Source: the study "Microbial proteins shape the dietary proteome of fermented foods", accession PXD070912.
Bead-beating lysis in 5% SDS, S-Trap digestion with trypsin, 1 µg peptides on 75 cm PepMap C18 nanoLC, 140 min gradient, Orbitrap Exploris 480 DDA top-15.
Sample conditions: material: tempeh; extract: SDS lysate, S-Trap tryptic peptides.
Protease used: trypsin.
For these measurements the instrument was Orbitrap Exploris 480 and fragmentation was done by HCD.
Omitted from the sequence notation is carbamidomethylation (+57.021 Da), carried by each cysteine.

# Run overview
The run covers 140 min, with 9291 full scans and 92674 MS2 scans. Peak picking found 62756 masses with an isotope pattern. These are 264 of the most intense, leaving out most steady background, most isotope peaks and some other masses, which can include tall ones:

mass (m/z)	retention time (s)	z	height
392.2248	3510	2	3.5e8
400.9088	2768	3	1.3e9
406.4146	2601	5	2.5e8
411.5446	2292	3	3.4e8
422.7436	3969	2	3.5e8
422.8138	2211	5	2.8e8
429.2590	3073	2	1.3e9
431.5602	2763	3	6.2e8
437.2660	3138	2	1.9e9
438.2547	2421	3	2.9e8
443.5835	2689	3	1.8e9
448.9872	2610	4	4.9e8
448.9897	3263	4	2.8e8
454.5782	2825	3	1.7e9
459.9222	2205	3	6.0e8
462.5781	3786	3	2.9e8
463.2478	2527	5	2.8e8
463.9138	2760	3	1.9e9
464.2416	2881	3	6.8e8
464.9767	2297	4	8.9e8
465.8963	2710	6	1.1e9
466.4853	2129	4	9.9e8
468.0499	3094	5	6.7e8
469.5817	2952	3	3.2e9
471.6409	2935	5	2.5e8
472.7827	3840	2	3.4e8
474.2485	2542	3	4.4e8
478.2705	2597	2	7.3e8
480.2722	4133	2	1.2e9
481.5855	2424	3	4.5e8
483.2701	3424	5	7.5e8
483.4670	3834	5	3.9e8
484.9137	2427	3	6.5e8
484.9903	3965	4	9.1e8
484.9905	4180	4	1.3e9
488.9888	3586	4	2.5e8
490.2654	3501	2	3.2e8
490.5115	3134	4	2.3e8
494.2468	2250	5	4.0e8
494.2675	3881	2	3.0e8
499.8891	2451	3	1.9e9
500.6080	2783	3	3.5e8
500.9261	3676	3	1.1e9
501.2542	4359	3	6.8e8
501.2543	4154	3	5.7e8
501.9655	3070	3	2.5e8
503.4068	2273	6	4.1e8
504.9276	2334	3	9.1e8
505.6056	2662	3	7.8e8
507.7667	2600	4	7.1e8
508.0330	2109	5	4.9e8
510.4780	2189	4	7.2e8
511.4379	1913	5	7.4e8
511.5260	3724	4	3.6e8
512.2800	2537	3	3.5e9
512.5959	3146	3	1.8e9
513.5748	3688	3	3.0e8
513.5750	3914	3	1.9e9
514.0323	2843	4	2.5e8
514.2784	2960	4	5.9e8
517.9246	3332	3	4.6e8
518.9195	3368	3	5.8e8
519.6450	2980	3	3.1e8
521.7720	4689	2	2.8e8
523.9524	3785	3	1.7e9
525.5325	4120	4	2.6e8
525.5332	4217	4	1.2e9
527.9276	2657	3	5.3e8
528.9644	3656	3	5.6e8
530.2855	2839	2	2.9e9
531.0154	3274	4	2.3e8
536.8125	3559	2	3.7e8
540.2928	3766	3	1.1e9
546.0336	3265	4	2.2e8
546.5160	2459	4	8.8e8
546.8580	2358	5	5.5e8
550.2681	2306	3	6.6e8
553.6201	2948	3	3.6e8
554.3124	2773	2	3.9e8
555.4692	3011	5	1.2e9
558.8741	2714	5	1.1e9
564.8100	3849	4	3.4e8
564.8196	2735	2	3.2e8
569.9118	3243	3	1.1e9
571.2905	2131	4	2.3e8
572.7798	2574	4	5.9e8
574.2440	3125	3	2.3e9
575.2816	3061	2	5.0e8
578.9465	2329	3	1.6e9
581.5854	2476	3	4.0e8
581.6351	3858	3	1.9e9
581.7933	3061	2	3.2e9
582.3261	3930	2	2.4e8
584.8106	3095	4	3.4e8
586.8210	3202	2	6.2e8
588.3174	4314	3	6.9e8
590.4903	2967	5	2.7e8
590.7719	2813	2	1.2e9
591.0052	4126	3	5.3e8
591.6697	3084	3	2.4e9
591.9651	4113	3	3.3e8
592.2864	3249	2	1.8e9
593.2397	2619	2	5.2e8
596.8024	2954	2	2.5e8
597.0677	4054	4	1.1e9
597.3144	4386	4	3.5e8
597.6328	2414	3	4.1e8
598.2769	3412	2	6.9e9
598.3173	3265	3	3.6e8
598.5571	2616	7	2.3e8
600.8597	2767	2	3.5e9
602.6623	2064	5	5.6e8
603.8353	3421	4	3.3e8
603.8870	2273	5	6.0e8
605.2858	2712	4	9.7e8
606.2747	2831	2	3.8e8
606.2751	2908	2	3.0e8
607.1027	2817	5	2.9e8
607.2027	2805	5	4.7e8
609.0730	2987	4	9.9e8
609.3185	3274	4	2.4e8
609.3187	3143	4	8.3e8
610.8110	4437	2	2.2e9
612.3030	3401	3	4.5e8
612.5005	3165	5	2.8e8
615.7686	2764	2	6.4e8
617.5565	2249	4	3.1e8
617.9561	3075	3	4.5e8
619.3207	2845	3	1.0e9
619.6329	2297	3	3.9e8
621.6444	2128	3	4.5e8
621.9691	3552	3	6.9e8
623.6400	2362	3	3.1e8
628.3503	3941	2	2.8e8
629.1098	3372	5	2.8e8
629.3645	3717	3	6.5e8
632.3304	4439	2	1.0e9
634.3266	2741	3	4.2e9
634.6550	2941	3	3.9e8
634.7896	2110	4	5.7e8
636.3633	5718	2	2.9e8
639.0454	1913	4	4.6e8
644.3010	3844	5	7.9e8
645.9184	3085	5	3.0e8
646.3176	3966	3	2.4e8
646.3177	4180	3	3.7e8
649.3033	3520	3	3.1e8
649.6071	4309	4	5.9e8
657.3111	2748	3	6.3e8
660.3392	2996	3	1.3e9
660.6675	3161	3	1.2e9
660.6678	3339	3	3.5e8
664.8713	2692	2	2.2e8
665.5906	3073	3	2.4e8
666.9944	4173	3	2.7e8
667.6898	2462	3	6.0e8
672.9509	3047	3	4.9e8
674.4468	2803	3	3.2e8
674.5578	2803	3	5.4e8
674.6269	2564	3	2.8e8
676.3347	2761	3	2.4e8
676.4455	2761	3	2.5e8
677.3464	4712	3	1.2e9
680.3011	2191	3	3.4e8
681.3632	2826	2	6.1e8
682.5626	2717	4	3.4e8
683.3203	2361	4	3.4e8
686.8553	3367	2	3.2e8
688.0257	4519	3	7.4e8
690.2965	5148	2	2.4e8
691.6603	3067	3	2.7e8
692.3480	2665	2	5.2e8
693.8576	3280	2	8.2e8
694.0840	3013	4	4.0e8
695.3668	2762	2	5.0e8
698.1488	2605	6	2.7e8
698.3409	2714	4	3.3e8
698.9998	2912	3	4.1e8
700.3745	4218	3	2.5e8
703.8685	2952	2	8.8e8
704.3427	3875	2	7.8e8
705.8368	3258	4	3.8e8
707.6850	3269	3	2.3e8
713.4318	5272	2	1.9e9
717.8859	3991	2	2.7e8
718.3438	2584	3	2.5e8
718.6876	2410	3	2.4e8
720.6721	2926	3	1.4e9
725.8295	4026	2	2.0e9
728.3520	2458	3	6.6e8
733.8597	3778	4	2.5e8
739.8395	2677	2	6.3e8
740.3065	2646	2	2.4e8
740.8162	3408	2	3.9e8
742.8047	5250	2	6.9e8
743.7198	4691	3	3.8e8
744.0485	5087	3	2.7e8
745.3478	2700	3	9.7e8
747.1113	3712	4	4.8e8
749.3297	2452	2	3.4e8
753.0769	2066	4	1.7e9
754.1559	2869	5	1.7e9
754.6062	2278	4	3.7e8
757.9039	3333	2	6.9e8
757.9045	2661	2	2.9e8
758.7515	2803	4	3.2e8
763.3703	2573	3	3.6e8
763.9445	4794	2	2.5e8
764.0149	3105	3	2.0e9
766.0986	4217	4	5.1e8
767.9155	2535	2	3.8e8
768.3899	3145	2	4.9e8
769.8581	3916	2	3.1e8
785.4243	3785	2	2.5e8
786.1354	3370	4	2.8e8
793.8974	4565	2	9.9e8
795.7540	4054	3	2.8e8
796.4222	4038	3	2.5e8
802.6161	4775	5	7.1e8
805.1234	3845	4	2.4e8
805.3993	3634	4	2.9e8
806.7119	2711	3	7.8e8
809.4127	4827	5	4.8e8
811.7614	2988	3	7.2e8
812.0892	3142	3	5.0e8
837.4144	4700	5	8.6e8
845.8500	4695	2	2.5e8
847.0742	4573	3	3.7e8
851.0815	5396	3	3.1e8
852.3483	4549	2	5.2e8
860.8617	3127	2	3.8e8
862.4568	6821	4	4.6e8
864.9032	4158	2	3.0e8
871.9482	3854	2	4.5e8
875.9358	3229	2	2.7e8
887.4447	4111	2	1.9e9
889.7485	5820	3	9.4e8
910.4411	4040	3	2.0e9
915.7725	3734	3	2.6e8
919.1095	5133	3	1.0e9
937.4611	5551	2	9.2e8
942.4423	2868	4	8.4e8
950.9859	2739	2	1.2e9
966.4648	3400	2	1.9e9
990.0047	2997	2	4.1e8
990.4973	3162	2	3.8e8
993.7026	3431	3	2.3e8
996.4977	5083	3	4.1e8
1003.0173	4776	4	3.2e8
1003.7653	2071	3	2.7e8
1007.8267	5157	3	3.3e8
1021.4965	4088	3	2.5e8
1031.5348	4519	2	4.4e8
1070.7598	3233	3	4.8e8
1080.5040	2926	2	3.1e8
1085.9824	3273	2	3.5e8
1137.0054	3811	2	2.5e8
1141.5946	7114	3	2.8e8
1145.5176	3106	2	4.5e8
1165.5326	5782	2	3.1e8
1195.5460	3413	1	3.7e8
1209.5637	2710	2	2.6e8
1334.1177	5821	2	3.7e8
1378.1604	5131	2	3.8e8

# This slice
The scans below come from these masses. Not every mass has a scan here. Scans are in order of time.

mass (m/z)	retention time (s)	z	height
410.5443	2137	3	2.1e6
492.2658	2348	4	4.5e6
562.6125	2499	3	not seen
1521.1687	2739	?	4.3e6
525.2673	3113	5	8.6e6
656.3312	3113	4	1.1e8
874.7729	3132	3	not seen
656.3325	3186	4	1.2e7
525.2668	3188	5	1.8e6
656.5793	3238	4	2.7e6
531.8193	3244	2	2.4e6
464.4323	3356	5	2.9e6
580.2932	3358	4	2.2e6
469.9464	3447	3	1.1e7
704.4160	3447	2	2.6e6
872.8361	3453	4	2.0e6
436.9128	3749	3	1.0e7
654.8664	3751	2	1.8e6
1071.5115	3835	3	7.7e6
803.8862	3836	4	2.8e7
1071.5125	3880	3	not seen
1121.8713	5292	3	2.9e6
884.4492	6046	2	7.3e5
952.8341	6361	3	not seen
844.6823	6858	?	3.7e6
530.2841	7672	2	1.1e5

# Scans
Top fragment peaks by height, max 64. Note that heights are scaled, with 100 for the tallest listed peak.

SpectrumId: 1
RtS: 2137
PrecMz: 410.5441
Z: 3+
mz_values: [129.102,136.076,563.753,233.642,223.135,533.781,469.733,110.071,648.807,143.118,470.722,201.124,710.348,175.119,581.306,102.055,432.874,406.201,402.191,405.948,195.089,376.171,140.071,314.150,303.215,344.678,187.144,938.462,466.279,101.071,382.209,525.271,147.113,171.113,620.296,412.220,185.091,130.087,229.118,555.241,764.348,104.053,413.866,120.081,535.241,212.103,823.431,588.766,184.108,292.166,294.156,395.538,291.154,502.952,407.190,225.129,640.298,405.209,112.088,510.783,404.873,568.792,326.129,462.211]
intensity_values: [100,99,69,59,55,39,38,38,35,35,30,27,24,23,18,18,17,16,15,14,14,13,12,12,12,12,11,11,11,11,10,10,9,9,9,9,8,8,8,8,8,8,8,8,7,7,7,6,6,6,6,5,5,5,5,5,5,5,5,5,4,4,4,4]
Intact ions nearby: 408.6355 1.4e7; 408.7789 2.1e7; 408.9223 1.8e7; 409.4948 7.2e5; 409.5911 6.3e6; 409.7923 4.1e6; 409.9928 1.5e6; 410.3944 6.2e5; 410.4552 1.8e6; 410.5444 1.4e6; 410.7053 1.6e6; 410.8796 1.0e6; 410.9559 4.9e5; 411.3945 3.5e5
Top hit: YKDLEDYKR
Estimated confidence: almost certain, 99%
Alternatives: none close
Ions assigned:
imm E: 102.055
imm R-NH3: 112.088
imm Y: 136.076
y1: 175.119
y3-NH3²⁺: 225.129
y3²⁺: 233.642
y4²⁺: 291.154
b2: 292.166
y2: 303.215
p-NH3³⁺: 404.873
p-NH3³⁺ isotope: 405.209
b3: 407.190
y6²⁺: 412.220
y3: 466.279
y7²⁺: 469.733
y8-NH3²⁺: 525.271
y8²⁺: 533.781
y4: 581.306
y5: 710.348
b6: 764.348
y6: 823.431
y7: 938.462

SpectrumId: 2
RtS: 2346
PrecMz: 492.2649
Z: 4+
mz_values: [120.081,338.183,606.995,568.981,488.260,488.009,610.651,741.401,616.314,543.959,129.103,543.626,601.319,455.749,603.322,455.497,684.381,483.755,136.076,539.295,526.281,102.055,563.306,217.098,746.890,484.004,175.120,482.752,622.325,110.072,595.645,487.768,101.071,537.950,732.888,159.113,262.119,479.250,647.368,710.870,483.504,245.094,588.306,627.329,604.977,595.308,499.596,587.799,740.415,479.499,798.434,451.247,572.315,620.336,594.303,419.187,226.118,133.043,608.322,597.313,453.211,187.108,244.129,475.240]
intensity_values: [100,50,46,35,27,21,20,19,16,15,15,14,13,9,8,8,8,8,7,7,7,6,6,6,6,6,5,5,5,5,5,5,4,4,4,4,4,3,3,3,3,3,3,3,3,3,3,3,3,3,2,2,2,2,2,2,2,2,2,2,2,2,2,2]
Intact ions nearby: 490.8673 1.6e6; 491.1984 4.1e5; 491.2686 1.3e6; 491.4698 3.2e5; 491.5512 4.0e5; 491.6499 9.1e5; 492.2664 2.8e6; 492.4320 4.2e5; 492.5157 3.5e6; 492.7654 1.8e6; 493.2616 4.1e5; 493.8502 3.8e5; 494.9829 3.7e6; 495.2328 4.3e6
Top hit: FNKRSQQLQNLRDYR
Estimated confidence: almost certain, 99%
Alternatives: none close
Ions assigned:
imm Q: 101.071
imm F: 120.081
imm Y: 136.076
y1: 175.120
b2-NH3: 245.094
b2: 262.119
y2: 338.183
y3: 453.211
y14⁴⁺: 455.497
y14⁴⁺ isotope: 455.749
y7²⁺: 482.752
p-H2O⁴⁺: 487.768
p-NH3⁴⁺: 488.009
p-NH3⁴⁺ isotope: 488.260
y12³⁺: 526.281
y8²⁺: 539.295
b13³⁺: 543.626
b13³⁺ isotope: 543.959
y13³⁺: 568.981
y9²⁺: 603.322
y14³⁺: 606.995
y11²⁺: 710.870

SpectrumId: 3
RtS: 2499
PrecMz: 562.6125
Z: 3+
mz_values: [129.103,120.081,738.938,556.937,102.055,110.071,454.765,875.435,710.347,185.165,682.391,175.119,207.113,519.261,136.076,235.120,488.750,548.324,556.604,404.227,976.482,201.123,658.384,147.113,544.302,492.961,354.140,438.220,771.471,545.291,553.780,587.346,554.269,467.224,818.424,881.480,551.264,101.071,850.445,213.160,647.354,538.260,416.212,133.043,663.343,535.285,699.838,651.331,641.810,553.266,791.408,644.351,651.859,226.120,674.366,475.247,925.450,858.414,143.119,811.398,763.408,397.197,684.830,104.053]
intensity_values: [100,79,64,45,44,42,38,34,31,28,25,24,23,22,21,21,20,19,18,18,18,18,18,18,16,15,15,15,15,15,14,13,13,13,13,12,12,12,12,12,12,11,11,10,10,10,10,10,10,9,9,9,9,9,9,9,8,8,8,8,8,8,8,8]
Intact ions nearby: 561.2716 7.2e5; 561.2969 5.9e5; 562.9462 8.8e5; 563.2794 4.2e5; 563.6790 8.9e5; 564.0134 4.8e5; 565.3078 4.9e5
Top hit: RAMGFFTGGNKDQTR
Estimated confidence: almost certain, 99%
Alternatives: none close
Ions assigned:
imm Q: 101.071
imm M: 104.053
imm F: 120.081
y1: 175.119
b7-H2O²⁺: 397.197
y3: 404.227
b4: 416.212
y8²⁺: 438.220
y9²⁺: 488.750
y4: 519.261
y10-H2O²⁺: 553.266
y10-NH3²⁺: 553.780
p-H2O³⁺: 556.604
p-NH3³⁺: 556.937
b12²⁺: 641.810
y5: 647.354
b6: 710.347
b7: 811.398
y7: 818.424
y8-NH3: 858.414
y8: 875.435
b9: 925.450
y9: 976.482

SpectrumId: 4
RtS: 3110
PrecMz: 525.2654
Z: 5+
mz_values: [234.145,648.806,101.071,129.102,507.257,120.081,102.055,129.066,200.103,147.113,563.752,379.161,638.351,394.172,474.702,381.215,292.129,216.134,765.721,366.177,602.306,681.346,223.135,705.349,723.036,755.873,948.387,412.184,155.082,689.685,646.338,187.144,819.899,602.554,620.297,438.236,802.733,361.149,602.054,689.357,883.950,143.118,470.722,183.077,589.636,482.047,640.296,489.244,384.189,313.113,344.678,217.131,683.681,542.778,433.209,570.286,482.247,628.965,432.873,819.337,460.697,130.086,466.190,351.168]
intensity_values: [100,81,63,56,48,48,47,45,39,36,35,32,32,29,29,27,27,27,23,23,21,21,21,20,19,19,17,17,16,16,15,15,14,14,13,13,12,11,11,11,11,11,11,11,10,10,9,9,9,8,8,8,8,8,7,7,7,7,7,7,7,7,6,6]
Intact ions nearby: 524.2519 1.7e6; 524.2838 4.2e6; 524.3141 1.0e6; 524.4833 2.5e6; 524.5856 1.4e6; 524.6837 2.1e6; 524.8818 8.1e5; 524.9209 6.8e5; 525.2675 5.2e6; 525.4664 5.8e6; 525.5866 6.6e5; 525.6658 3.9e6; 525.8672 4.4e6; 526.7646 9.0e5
Top hit: GAAQGATEAVKQTLGLGEHDQDNRR
Estimated confidence: almost certain, 99%
Alternatives: none close
Ions assigned:
a2: 101.071
imm E: 102.055
b2: 129.066
b3: 200.103
y3²⁺: 223.135
y5²⁺: 344.678
y11³⁺: 432.873
y11³⁺ isotope: 433.209
y7²⁺: 470.722
y9²⁺: 563.752
y15³⁺: 589.636
y10²⁺: 620.297
y11-NH3²⁺: 640.296
y17³⁺: 646.338
y11²⁺: 648.806
y18³⁺: 689.357
y18³⁺ isotope: 689.685
y12²⁺: 705.349
y19³⁺: 723.036
y13²⁺: 755.873
y21³⁺: 765.721
y14²⁺: 819.899
y15²⁺: 883.950

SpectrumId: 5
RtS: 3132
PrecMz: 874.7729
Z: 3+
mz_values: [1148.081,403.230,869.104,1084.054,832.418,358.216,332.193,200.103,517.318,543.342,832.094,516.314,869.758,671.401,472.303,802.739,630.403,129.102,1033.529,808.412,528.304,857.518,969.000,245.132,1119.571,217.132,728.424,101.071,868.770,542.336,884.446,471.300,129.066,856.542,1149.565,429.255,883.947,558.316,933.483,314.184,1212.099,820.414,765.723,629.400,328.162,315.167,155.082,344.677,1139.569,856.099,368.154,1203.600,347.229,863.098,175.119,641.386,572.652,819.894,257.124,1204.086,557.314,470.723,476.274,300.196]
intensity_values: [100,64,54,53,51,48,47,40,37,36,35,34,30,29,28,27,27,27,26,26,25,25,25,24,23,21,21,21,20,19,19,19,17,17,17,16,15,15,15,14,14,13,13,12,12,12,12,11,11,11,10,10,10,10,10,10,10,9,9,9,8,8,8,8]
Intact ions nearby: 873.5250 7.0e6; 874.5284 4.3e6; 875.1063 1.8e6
The same neutral mass as scan 4, at another charge and at about the same time. Recurring here: scan 4's b2, b3, y5²⁺, y7²⁺, y14²⁺ and y15²⁺.
Top hit: GAAQGATEAVKQTLGLGEHDQDNRR
Estimated confidence: almost certain, 99%
Alternatives: none close
Ions assigned:
a2: 101.071
b2: 129.066
y1: 175.119
b3: 200.103
internal-AQG: 257.124
b4: 328.162
y5²⁺: 344.677
b5-NH3: 368.154
y7²⁺: 470.723
y14²⁺: 819.894
p-H2O³⁺: 868.770
p-NH3³⁺: 869.104
y15²⁺: 883.947
y15²⁺ isotope: 884.446
y16²⁺: 933.483
y17²⁺: 969.000
y18²⁺: 1033.529
y19²⁺: 1084.054
y20²⁺: 1119.571
y21-NH3²⁺: 1139.569
y21²⁺: 1148.081
y22-NH3²⁺: 1203.600
y22²⁺: 1212.099

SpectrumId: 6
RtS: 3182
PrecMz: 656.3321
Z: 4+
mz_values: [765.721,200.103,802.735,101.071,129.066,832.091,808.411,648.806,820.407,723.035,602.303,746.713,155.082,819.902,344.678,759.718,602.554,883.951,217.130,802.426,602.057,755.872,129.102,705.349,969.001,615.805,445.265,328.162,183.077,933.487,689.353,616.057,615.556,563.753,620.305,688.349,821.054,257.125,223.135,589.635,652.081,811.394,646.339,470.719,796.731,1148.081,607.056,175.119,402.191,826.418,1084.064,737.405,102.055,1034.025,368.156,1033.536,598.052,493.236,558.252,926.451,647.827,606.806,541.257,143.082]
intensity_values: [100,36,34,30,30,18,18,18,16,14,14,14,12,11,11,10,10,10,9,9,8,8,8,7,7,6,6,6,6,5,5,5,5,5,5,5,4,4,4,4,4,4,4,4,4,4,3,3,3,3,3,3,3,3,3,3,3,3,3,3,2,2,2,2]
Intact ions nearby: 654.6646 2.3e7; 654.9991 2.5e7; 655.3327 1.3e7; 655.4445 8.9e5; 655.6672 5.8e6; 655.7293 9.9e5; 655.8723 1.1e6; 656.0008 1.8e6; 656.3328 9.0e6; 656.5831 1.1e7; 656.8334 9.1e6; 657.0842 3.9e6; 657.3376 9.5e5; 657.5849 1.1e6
The same neutral mass as scan 5, at another charge. The peaks in common include that scan's y5²⁺, y7²⁺, y14²⁺, y15²⁺, y16²⁺, y17²⁺, y18²⁺ and y21²⁺.
Top hit: GAAQGATEAVKQTLGLGEHDQDNRR
Estimated confidence: almost certain, 99%
Alternatives: none close
Ions assigned:
a2: 101.071
imm E: 102.055
b2: 129.066
internal-AA: 143.082
y1: 175.119
b3: 200.103
y3²⁺: 223.135
internal-AQG: 257.125
b4: 328.162
y5²⁺: 344.678
b5-NH3: 368.156
y6²⁺: 402.191
y3: 445.265
y7²⁺: 470.719
y9²⁺: 563.753
y15³⁺: 589.635
y17³⁺: 646.339
y11²⁺: 648.806
p-NH3⁴⁺: 652.081
y5: 688.349
y18³⁺: 689.353
y12²⁺: 705.349
y19³⁺: 723.035
y20³⁺: 746.713
y13²⁺: 755.872
y21³⁺: 765.721
y22³⁺: 808.411
y14-NH3²⁺: 811.394
y14²⁺: 819.902
y14²⁺ isotope: 820.407
y23³⁺: 832.091
y15²⁺: 883.951
y16²⁺: 933.487
y17²⁺: 969.001
y18²⁺: 1033.536
y21²⁺: 1148.081

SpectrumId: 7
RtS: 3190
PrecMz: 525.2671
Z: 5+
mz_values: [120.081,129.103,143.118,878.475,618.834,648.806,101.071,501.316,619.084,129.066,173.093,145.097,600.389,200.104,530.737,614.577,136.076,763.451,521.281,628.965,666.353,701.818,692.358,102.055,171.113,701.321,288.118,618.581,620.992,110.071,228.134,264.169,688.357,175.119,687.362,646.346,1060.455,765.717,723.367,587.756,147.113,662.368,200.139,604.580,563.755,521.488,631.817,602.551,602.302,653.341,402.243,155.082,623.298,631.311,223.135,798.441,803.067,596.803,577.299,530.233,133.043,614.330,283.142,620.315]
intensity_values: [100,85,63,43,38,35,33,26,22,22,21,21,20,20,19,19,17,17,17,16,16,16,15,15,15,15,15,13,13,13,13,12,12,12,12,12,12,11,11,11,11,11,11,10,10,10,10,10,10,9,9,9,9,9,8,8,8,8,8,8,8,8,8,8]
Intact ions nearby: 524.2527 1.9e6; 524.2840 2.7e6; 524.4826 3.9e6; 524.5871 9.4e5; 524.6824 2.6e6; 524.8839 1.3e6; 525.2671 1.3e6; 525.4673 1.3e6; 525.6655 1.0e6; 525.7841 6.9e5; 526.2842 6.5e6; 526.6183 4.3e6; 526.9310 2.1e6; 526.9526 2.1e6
The same neutral mass as scan 6, in a different charge state and at about the same time. The peaks in common include scan 6's b3, y1, y3²⁺, y5, y9²⁺, y11²⁺, y17³⁺ and y21³⁺.
Top hit: GAAQGATEAVKQTLGLGEHDQDNRR
Estimated confidence: highly likely, 90%
Alternatives: none close
Ions assigned:
a2: 101.071
imm E: 102.055
imm H: 110.071
b2: 129.066
y1: 175.119
b3: 200.104
y3²⁺: 223.135
y9²⁺: 563.755
y17³⁺: 646.346
y11²⁺: 648.806
y5: 688.357
b15²⁺: 692.358
y21³⁺: 765.717

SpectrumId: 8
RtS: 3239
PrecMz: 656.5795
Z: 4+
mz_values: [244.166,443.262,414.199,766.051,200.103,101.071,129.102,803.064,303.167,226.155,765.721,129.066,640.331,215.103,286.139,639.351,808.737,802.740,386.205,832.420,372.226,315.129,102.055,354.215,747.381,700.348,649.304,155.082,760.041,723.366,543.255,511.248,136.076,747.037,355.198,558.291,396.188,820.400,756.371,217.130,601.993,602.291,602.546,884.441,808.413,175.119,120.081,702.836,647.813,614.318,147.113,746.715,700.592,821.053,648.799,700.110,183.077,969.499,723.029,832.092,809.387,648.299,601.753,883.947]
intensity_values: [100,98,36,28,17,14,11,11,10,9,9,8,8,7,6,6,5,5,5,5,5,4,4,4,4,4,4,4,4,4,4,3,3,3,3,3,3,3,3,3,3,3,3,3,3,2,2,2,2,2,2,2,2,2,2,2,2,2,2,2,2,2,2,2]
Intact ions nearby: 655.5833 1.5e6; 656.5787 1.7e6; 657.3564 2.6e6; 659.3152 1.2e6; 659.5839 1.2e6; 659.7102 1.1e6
Against scan 6, this peptide measures about 0.99 Da heavier. Shared peaks include scan 6's b2, b3 and y1. Moved by the same mass, divided by the ion's charge: that scan's y11²⁺ to 649.304, y13²⁺ to 756.371, y14²⁺ to 820.400, y15²⁺ to 884.441, y17²⁺ to 969.499.
Top hit: GAAQGATEAVKQTLGLGEHDQDN(+0.98)RR
Estimated confidence: about even, 55%
Alternatives: GAAQGATEAVKQTLGLGEHDQ(+0.98)DNRR (less likely, 25%); something else (less likely, 20%)
Ions assigned, assuming the first:
a2: 101.071
imm E: 102.055
b2: 129.066
y1: 175.119
b3: 200.103
y10³⁺: 414.199
y4-H2O: 543.255
y11²⁺: 649.304
y19³⁺: 723.366
y20³⁺: 747.037
y13²⁺: 756.371
y21³⁺: 766.051
y22³⁺: 808.737
y14²⁺: 820.400
y23³⁺: 832.420
y15²⁺: 884.441
y17²⁺: 969.499

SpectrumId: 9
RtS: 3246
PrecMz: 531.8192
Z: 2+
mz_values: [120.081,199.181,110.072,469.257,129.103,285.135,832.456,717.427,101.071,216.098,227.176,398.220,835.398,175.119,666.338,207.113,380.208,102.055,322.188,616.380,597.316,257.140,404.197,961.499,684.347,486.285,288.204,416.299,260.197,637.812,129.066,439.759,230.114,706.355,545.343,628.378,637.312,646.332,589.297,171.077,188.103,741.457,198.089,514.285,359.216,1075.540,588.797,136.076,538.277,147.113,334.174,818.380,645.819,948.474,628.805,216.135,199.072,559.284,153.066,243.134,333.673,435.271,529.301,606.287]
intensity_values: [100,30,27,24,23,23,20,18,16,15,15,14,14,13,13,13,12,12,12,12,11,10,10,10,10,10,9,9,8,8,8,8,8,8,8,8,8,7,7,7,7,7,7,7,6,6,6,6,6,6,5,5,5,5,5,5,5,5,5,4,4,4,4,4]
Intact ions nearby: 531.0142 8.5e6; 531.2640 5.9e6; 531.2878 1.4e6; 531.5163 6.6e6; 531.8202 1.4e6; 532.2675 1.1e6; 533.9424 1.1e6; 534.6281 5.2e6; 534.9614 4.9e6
Top hit: ALHIVGPDLK
Estimated confidence: highly likely, 90%
Alternatives: none close
Ions assigned:
imm H: 110.072
y1-H2O: 129.103
y1: 147.113
y2: 260.197
b3: 322.188
b4: 435.271
y8²⁺: 439.759
y5: 529.301
y6: 628.378
y7: 741.457

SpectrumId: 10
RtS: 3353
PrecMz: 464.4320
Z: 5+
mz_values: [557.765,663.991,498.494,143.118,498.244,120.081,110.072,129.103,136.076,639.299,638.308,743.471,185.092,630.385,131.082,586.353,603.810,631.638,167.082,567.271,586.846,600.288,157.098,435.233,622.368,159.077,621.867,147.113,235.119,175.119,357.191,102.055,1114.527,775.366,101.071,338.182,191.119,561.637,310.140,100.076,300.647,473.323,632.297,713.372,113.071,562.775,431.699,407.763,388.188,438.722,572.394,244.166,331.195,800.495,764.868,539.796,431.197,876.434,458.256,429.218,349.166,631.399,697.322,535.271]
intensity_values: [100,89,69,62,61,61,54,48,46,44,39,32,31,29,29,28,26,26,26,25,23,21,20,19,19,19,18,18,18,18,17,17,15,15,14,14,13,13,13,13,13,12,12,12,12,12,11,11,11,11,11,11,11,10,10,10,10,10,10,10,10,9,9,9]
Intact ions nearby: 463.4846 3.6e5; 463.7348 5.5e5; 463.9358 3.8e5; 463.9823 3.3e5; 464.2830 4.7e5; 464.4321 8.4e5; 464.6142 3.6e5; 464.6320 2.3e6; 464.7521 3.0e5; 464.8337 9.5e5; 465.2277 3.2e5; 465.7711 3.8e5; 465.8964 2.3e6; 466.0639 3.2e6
Top hit: ASGIPHEVHIYPGNAHAFMNR
Estimated confidence: highly likely, 90%
Alternatives: none close
Ions assigned:
imm E: 102.055
imm H: 110.072
imm F: 120.081
a2: 131.082
imm Y: 136.076
b2: 159.077
y1: 175.119
y6²⁺: 388.188
y10²⁺: 557.765
y4: 567.271
internal-PHEVH: 600.288
y16³⁺: 631.638
y5: 638.308
y11²⁺: 639.299
y17³⁺: 663.991
internal-PHEVHI: 713.372
y6: 775.366
b17²⁺: 876.434
y10: 1114.527

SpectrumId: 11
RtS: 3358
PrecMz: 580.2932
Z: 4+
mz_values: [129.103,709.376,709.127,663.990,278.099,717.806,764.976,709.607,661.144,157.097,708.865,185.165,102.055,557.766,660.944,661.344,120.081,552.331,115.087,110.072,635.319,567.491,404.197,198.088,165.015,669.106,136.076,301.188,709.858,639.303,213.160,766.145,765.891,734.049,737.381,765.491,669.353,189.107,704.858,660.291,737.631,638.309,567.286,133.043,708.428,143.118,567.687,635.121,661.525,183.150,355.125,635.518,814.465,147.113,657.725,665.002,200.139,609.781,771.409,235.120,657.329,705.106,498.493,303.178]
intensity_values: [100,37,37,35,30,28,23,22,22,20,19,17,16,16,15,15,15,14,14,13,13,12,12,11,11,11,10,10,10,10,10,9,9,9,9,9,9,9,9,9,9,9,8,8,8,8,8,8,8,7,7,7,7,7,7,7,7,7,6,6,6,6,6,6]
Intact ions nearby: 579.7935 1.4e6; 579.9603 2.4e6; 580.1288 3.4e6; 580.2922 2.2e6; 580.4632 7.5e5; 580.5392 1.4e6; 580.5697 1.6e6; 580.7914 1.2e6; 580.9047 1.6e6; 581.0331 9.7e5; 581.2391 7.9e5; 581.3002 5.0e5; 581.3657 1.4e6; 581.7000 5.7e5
The same neutral mass as scan 10, in a different charge state and at about the same time. Recurring here: scan 10's y5, y10²⁺, y11²⁺ and y17³⁺.
Top hit: ASGIPHEVHIYPGNAHAFMNR
Estimated confidence: about even, 60%
Alternatives: something else (about even, 40%)
Ions assigned:
imm E: 102.055
imm H: 110.072
imm F: 120.081
imm Y: 136.076
b3-H2O: 198.088
y10²⁺: 557.766
y5: 638.309
y11²⁺: 639.303
y17³⁺: 663.990

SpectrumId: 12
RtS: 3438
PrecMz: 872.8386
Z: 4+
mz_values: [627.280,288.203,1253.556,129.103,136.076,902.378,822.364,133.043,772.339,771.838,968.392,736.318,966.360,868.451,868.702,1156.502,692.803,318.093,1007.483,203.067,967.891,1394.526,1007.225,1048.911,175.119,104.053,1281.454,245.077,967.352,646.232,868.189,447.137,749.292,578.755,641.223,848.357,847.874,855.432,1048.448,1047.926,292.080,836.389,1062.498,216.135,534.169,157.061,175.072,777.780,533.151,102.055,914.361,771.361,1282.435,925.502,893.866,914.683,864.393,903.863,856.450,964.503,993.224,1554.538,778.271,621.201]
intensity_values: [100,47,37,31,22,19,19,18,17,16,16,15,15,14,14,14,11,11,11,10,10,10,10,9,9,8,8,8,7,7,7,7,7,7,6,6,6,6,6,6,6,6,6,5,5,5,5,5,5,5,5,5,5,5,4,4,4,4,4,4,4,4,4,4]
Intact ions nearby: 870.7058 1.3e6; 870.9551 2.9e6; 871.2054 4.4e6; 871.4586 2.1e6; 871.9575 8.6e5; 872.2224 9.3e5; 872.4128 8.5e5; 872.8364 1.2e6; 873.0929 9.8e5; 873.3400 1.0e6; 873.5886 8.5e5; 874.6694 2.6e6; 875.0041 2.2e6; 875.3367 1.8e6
Top hit: SDDESSKPCCDLCMCTASMPPQCHCADIR
Estimated confidence: almost certain, 99%
Alternatives: none close
Ions assigned:
imm E: 102.055
imm M: 104.053
imm C(cam): 133.043
a2: 175.072
y1: 175.119
b2: 203.067
internal-SK: 216.135
internal-DE: 245.077
y2: 288.203
internal-CM: 292.080
b3: 318.093
b4: 447.137
internal-PCCD: 533.151
b5: 534.169
y9²⁺: 578.755
b6: 621.201
y10²⁺: 627.280
b11²⁺: 641.223
internal-PCCDL: 646.232
y11²⁺: 692.803
y12²⁺: 736.318
b7: 749.292
y6: 771.361
y13²⁺: 771.838
y13²⁺ isotope: 772.339
b13²⁺: 777.780
y14²⁺: 822.364
y15-NH3²⁺: 893.866
y15²⁺: 902.378
y7-NH3: 914.361
y16²⁺: 967.891
y16²⁺ isotope: 968.392
y9: 1156.502
y10: 1253.556
b11: 1281.454
b12: 1394.526
b13: 1554.538

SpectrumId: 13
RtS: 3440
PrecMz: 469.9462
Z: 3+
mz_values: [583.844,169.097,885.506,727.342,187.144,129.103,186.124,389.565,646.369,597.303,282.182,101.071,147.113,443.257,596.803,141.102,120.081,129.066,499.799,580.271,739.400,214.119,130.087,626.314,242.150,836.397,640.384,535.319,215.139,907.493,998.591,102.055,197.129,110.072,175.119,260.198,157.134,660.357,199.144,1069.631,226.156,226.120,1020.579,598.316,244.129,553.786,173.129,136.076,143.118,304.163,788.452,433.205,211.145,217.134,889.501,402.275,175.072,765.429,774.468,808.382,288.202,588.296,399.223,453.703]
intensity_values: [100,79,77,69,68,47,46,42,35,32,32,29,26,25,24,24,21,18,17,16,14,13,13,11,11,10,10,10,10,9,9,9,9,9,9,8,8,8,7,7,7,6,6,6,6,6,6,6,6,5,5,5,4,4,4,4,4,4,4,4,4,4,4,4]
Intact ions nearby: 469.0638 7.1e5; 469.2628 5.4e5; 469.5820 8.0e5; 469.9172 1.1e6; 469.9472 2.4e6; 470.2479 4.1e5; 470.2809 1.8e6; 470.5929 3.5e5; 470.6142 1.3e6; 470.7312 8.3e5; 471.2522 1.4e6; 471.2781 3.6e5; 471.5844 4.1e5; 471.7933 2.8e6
Top hit: GAIPALPKEEAALK
Estimated confidence: almost certain, 99%
Alternatives: none close
Ions assigned:
a2: 101.071
imm E: 102.055
b2: 129.066
y1-H2O: 129.103
y1-NH3: 130.087
y1: 147.113
b3: 242.150
y2: 260.198
internal-AIP: 282.182
y11³⁺: 389.565
y4: 402.275
y8²⁺: 443.257
y9²⁺: 499.799
y10²⁺: 535.319
y11²⁺: 583.844
internal-PKEEAA: 626.314
y12²⁺: 640.384
y6: 660.357
y7: 788.452
y8: 885.506
y9: 998.591
y10: 1069.631

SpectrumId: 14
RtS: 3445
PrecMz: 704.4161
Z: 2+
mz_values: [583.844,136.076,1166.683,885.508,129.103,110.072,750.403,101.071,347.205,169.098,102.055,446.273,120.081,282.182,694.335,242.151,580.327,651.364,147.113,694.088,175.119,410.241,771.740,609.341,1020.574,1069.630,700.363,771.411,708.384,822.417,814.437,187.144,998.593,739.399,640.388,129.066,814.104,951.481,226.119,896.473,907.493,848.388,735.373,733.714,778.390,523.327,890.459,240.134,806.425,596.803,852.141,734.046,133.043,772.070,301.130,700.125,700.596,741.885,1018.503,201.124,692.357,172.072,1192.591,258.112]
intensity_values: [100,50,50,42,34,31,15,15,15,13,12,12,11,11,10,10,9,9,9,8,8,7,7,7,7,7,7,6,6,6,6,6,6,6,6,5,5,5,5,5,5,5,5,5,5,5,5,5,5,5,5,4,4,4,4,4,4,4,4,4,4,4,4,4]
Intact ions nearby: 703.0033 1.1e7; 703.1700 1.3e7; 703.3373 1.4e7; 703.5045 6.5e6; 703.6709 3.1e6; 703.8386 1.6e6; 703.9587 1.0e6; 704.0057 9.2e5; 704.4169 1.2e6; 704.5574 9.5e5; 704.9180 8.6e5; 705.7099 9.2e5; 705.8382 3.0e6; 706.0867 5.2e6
The same neutral mass as scan 13, in a different charge state and at about the same time. Shared peaks include that scan's b2, b3, y1, y8, y9, y10, y11²⁺ and y12²⁺.
Top hit: GAIPALPKEEAALK
Estimated confidence: highly likely, 90%
Alternatives: none close
Ions assigned:
a2: 101.071
imm E: 102.055
b2: 129.066
y1-H2O: 129.103
y1: 147.113
b3: 242.151
internal-AIP: 282.182
b5: 410.241
b6: 523.327
y11²⁺: 583.844
y12²⁺: 640.388
y8: 885.508
y9: 998.593
y10: 1069.630
y11: 1166.683

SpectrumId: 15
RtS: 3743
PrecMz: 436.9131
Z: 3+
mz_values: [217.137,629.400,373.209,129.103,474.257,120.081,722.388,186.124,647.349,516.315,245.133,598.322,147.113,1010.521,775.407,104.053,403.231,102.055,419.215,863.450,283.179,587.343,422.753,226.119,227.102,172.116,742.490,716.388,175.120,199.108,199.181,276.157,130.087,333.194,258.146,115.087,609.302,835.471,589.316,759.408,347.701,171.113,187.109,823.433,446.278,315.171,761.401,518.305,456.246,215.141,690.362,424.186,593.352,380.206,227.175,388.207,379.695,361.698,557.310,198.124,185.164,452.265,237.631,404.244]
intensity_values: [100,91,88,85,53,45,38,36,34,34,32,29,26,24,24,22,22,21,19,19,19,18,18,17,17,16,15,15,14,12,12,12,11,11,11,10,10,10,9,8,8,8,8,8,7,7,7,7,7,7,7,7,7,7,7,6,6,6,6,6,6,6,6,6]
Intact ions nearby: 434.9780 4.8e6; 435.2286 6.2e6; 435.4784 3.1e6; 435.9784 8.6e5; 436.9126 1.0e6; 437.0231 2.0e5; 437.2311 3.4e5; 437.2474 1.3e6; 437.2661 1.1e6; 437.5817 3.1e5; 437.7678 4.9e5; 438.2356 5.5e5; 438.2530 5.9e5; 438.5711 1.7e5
Top hit: LGKFFEITPEK
Estimated confidence: almost certain, 99%
Alternatives: none close
Ions assigned:
imm E: 102.055
imm F: 120.081
y1-H2O: 129.103
y1-NH3: 130.087
y1: 147.113
b2: 171.113
y3²⁺: 187.109
y4²⁺: 237.631
y2-H2O: 258.146
y2: 276.157
internal-GKF: 333.194
b6²⁺: 361.698
y3: 373.209
internal-FFE: 424.186
b4: 446.278
y4-H2O: 456.246
y4: 474.257
y5: 587.343
y10-H2O²⁺: 589.316
b5: 593.352
y10²⁺: 598.322
y6: 716.388
b6: 722.388
b7: 835.471
y7: 863.450
y8: 1010.521

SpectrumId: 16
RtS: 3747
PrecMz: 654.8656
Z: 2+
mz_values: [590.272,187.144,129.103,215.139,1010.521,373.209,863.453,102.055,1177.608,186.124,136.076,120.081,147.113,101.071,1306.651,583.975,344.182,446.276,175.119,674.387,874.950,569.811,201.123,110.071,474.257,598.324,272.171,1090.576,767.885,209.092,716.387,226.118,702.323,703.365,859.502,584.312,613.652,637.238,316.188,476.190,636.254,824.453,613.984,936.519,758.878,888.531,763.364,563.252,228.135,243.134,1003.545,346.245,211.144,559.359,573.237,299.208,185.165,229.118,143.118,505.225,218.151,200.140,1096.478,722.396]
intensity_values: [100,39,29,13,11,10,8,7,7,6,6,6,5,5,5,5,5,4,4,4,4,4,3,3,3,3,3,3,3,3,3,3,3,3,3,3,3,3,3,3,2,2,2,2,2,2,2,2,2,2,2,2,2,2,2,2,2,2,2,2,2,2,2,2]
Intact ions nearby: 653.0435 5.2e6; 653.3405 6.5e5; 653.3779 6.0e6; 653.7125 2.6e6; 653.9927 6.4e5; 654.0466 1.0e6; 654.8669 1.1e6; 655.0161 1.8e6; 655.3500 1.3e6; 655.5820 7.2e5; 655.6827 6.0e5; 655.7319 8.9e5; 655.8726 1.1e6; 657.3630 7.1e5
The same neutral mass as scan 15, at another charge and at about the same time. Shared peaks include that scan's b6, y1, y3, y4, y6, y7, y8 and y10²⁺.
Top hit: LGKFFEITPEK
Estimated confidence: almost certain, 99%
Alternatives: none close
Ions assigned:
imm E: 102.055
imm F: 120.081
y1-H2O: 129.103
a2: 143.118
y1: 147.113
b3: 299.208
y3: 373.209
b4: 446.276
y4: 474.257
y9²⁺: 569.811
y10²⁺: 598.324
y6: 716.387
b6: 722.396
y7: 863.453
b8: 936.519
y8: 1010.521

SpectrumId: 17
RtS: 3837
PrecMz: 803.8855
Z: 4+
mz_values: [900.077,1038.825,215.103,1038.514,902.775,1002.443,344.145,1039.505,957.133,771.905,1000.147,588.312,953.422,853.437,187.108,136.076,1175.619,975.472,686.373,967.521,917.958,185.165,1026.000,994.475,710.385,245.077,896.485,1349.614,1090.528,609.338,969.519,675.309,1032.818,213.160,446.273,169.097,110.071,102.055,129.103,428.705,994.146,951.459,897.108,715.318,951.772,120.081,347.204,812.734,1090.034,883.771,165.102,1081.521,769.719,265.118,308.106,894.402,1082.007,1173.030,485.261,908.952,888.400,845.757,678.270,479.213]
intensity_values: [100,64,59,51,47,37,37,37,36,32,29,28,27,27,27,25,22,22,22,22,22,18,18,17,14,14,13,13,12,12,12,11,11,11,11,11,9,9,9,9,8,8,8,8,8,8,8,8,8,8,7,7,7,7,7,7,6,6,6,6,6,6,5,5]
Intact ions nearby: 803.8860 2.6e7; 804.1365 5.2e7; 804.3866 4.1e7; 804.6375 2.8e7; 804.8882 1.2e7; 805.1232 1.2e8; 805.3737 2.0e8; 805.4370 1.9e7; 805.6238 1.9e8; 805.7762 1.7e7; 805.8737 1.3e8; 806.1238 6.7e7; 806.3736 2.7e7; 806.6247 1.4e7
Top hit: VDEYGNVEKQTDEYGNPVHAASVTYVATR
Estimated confidence: almost certain, 99%
Alternatives: none close
Ions assigned:
imm E: 102.055
imm H: 110.071
imm Y: 136.076
y3-H2O²⁺: 165.102
a2: 187.108
b2: 215.103
internal-DE: 245.077
internal-TY: 265.118
b3: 344.145
y3: 347.204
y4: 446.273
y11²⁺: 588.312
y5: 609.338
b6: 678.270
y13²⁺: 686.373
y6: 710.385
y21³⁺: 769.719
y15²⁺: 771.905
y22³⁺: 812.734
y23³⁺: 845.757
y16²⁺: 853.437
y24³⁺: 883.771
y8: 896.485
y25³⁺: 902.775
y17-H2O²⁺: 908.952
y17²⁺: 917.958
y26³⁺: 957.133
y9: 967.521
y18²⁺: 975.472
y27³⁺: 1000.147
y19²⁺: 1026.000
y20-NH3²⁺: 1081.521
y20²⁺: 1090.034
y20²⁺ isotope: 1090.528
y11: 1175.619

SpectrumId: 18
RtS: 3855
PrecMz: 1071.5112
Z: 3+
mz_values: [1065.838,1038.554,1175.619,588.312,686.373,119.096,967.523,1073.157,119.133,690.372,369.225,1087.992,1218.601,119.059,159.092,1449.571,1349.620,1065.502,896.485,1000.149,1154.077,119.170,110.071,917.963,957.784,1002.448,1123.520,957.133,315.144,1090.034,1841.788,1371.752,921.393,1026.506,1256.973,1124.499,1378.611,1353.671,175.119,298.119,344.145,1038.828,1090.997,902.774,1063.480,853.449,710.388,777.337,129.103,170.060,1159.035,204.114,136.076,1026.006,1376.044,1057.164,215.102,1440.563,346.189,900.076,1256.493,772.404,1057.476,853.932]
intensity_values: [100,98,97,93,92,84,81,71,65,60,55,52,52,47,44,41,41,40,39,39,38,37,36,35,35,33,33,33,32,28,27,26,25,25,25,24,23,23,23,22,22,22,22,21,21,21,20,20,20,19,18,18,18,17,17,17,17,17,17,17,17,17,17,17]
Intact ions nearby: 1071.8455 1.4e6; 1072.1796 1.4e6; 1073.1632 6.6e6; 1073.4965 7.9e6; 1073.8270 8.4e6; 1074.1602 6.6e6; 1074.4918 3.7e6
The same neutral mass as scan 17, in a different charge state and at about the same time. The peaks in common include scan 17's y11²⁺, y13²⁺, y16²⁺, y17²⁺, y19²⁺, y20²⁺, y26³⁺ and y27³⁺.
Top hit: VDEYGNVEKQTDEYGNPVHAASVTYVATR
Estimated confidence: almost certain, 99%
Alternatives: none close
Ions assigned:
imm H: 110.071
imm Y: 136.076
y1: 175.119
b2: 215.102
b3: 344.145
y11²⁺: 588.312
y13²⁺: 686.373
y6: 710.388
b7: 777.337
y16²⁺: 853.449
y8: 896.485
y17²⁺: 917.963
b16²⁺: 921.393
y26³⁺: 957.133
y9: 967.523
y27³⁺: 1000.149
y19²⁺: 1026.006
y19²⁺ isotope: 1026.506
y10: 1038.554
p-H2O³⁺: 1065.502
p-NH3³⁺: 1065.838
b19²⁺: 1087.992
y20²⁺: 1090.034
b20²⁺: 1123.520
y21²⁺: 1154.077
b21²⁺: 1159.035
y11: 1175.619
y22²⁺: 1218.601
y25²⁺: 1353.671
y13: 1371.752
b12: 1378.611
b16: 1841.788

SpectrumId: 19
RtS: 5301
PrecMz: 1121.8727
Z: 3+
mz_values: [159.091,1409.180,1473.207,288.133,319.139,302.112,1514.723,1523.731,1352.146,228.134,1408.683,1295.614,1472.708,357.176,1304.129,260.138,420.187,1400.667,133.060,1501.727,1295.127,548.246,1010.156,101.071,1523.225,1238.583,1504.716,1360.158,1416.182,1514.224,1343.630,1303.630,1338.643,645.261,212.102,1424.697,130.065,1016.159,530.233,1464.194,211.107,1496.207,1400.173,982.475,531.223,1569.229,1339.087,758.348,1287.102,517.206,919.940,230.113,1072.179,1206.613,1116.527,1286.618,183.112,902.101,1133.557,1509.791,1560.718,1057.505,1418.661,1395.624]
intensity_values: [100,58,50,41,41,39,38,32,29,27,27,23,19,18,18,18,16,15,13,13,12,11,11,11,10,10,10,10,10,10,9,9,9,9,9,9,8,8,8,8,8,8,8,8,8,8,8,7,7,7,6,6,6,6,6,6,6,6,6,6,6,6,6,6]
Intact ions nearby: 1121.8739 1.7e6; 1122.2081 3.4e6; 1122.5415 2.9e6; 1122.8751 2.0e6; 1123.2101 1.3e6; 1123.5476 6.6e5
Top hit: LNECQLNNLNALEPDHRVESEGGLIQTWN
Estimated confidence: highly likely, 90%
Alternatives: none close
Ions assigned:
imm Q: 101.071
y1: 133.060
imm W: 159.091
b2-NH3: 211.107
internal-QT-H2O: 212.102
b2: 228.134
internal-QT: 230.113
internal-TW-CO: 260.138
internal-TW: 288.133
y2-NH3: 302.112
y2: 319.139
b3: 357.176
y3: 420.187
b4: 517.206
y4-H2O: 530.233
y4-NH3: 531.223
y4: 548.246
b5: 645.261
b6: 758.348
b18-NH3²⁺: 1057.505
b21²⁺: 1238.583
y23-NH3²⁺: 1295.127
y23²⁺: 1303.630
y23²⁺ isotope: 1304.129
b24-NH3²⁺: 1343.630
b24²⁺: 1352.146
b25-NH3²⁺: 1400.173
b25-NH3²⁺ isotope: 1400.667
b25²⁺: 1408.683
b25²⁺ isotope: 1409.180
b26-NH3²⁺: 1464.194
b26²⁺: 1472.708
b26²⁺ isotope: 1473.207
b27-H2O²⁺: 1514.224
b27-NH3²⁺: 1514.723
b27²⁺: 1523.225
b27²⁺ isotope: 1523.731

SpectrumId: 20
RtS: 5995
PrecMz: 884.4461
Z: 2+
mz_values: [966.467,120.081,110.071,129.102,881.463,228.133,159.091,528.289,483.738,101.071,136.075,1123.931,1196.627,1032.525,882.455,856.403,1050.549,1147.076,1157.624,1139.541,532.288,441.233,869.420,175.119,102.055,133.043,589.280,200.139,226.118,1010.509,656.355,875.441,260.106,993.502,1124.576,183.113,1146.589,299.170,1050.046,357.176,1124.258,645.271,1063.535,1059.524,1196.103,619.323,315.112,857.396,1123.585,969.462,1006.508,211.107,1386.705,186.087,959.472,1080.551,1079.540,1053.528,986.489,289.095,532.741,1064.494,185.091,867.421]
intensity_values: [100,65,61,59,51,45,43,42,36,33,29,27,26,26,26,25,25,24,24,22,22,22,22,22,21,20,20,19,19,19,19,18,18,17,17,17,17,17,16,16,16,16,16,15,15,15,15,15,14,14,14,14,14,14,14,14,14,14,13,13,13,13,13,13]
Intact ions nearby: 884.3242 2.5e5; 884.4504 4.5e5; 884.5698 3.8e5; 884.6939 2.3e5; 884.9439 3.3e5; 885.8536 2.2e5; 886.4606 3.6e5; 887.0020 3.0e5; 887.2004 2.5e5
Top hit: no peptide assigned

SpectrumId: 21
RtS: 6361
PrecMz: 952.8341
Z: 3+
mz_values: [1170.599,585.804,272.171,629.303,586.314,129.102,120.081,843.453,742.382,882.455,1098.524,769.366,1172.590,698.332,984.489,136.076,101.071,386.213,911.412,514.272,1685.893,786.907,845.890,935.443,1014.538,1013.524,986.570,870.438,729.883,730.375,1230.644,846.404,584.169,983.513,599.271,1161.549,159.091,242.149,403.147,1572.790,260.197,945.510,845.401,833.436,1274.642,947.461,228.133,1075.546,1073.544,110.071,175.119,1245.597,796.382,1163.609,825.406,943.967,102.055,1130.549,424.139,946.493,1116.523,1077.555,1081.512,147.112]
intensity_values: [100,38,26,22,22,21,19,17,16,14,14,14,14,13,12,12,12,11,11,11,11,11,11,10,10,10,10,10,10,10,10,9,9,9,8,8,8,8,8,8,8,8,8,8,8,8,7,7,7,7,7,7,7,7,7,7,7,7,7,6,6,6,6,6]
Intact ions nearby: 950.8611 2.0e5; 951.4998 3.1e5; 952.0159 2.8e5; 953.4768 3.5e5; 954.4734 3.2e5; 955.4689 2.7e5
Top hit: GILQPHNLIDELDNIPGDDQAIVDLK isolated at M+1
Estimated confidence: highly likely, 90%
Alternatives: none close
Ions assigned:
imm Q: 101.071
imm E: 102.055
imm H: 110.071
y1-H2O: 129.102
y1: 147.112
y2: 260.197
y11²⁺: 585.804
b13²⁺: 729.883
b14²⁺: 786.907
b15²⁺: 843.453
y17²⁺: 935.443
p-H2O³⁺: 946.493
b9: 986.570
y10: 1073.544
y11: 1170.599
b11: 1230.644
b14: 1572.790
b15: 1685.893

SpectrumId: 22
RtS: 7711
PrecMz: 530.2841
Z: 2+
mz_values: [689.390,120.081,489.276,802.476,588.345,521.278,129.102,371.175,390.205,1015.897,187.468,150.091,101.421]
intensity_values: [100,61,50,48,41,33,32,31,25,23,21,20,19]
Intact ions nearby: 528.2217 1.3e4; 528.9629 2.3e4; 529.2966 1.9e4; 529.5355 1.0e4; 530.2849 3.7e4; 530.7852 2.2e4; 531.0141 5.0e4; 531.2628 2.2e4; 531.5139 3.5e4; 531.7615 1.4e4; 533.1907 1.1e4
Top hit: CPLTVVQSR
Estimated confidence: almost certain, 99%
Alternatives: none close
Ions assigned:
b3: 371.175
y3: 390.205
y4: 489.276
p-H2O²⁺: 521.278
y5: 588.345
y6: 689.390
y7: 802.476

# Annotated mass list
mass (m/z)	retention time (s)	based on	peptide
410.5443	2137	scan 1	YKDLEDYKR
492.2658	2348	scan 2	FNKRSQQLQNLRDYR
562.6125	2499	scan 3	RAMGFFTGGNKDQTR
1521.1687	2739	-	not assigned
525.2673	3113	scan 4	GAAQGATEAVKQTLGLGEHDQDNRR
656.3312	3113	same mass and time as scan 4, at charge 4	GAAQGATEAVKQTLGLGEHDQDNRR
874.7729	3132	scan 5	GAAQGATEAVKQTLGLGEHDQDNRR
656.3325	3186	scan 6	GAAQGATEAVKQTLGLGEHDQDNRR
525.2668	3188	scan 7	GAAQGATEAVKQTLGLGEHDQDNRR
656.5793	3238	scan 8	GAAQGATEAVKQTLGLGEHDQDN(+0.98)RR (uncertain)
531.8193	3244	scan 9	ALHIVGPDLK
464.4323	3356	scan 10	ASGIPHEVHIYPGNAHAFMNR
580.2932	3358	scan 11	ASGIPHEVHIYPGNAHAFMNR (uncertain)
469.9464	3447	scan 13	GAIPALPKEEAALK
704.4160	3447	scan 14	GAIPALPKEEAALK
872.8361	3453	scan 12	SDDESSKPCCDLCMCTASMPPQCHCADIR
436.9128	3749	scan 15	LGKFFEITPEK
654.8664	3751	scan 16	LGKFFEITPEK
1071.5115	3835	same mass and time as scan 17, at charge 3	VDEYGNVEKQTDEYGNPVHAASVTYVATR
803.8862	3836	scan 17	VDEYGNVEKQTDEYGNPVHAASVTYVATR
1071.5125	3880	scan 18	VDEYGNVEKQTDEYGNPVHAASVTYVATR
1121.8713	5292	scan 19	LNECQLNNLNALEPDHRVESEGGLIQTWN
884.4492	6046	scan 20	not assigned
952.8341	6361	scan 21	GILQPHNLIDELDNIPGDDQAIVDLK isolated at M+1
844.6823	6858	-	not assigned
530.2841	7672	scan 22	CPLTVVQSR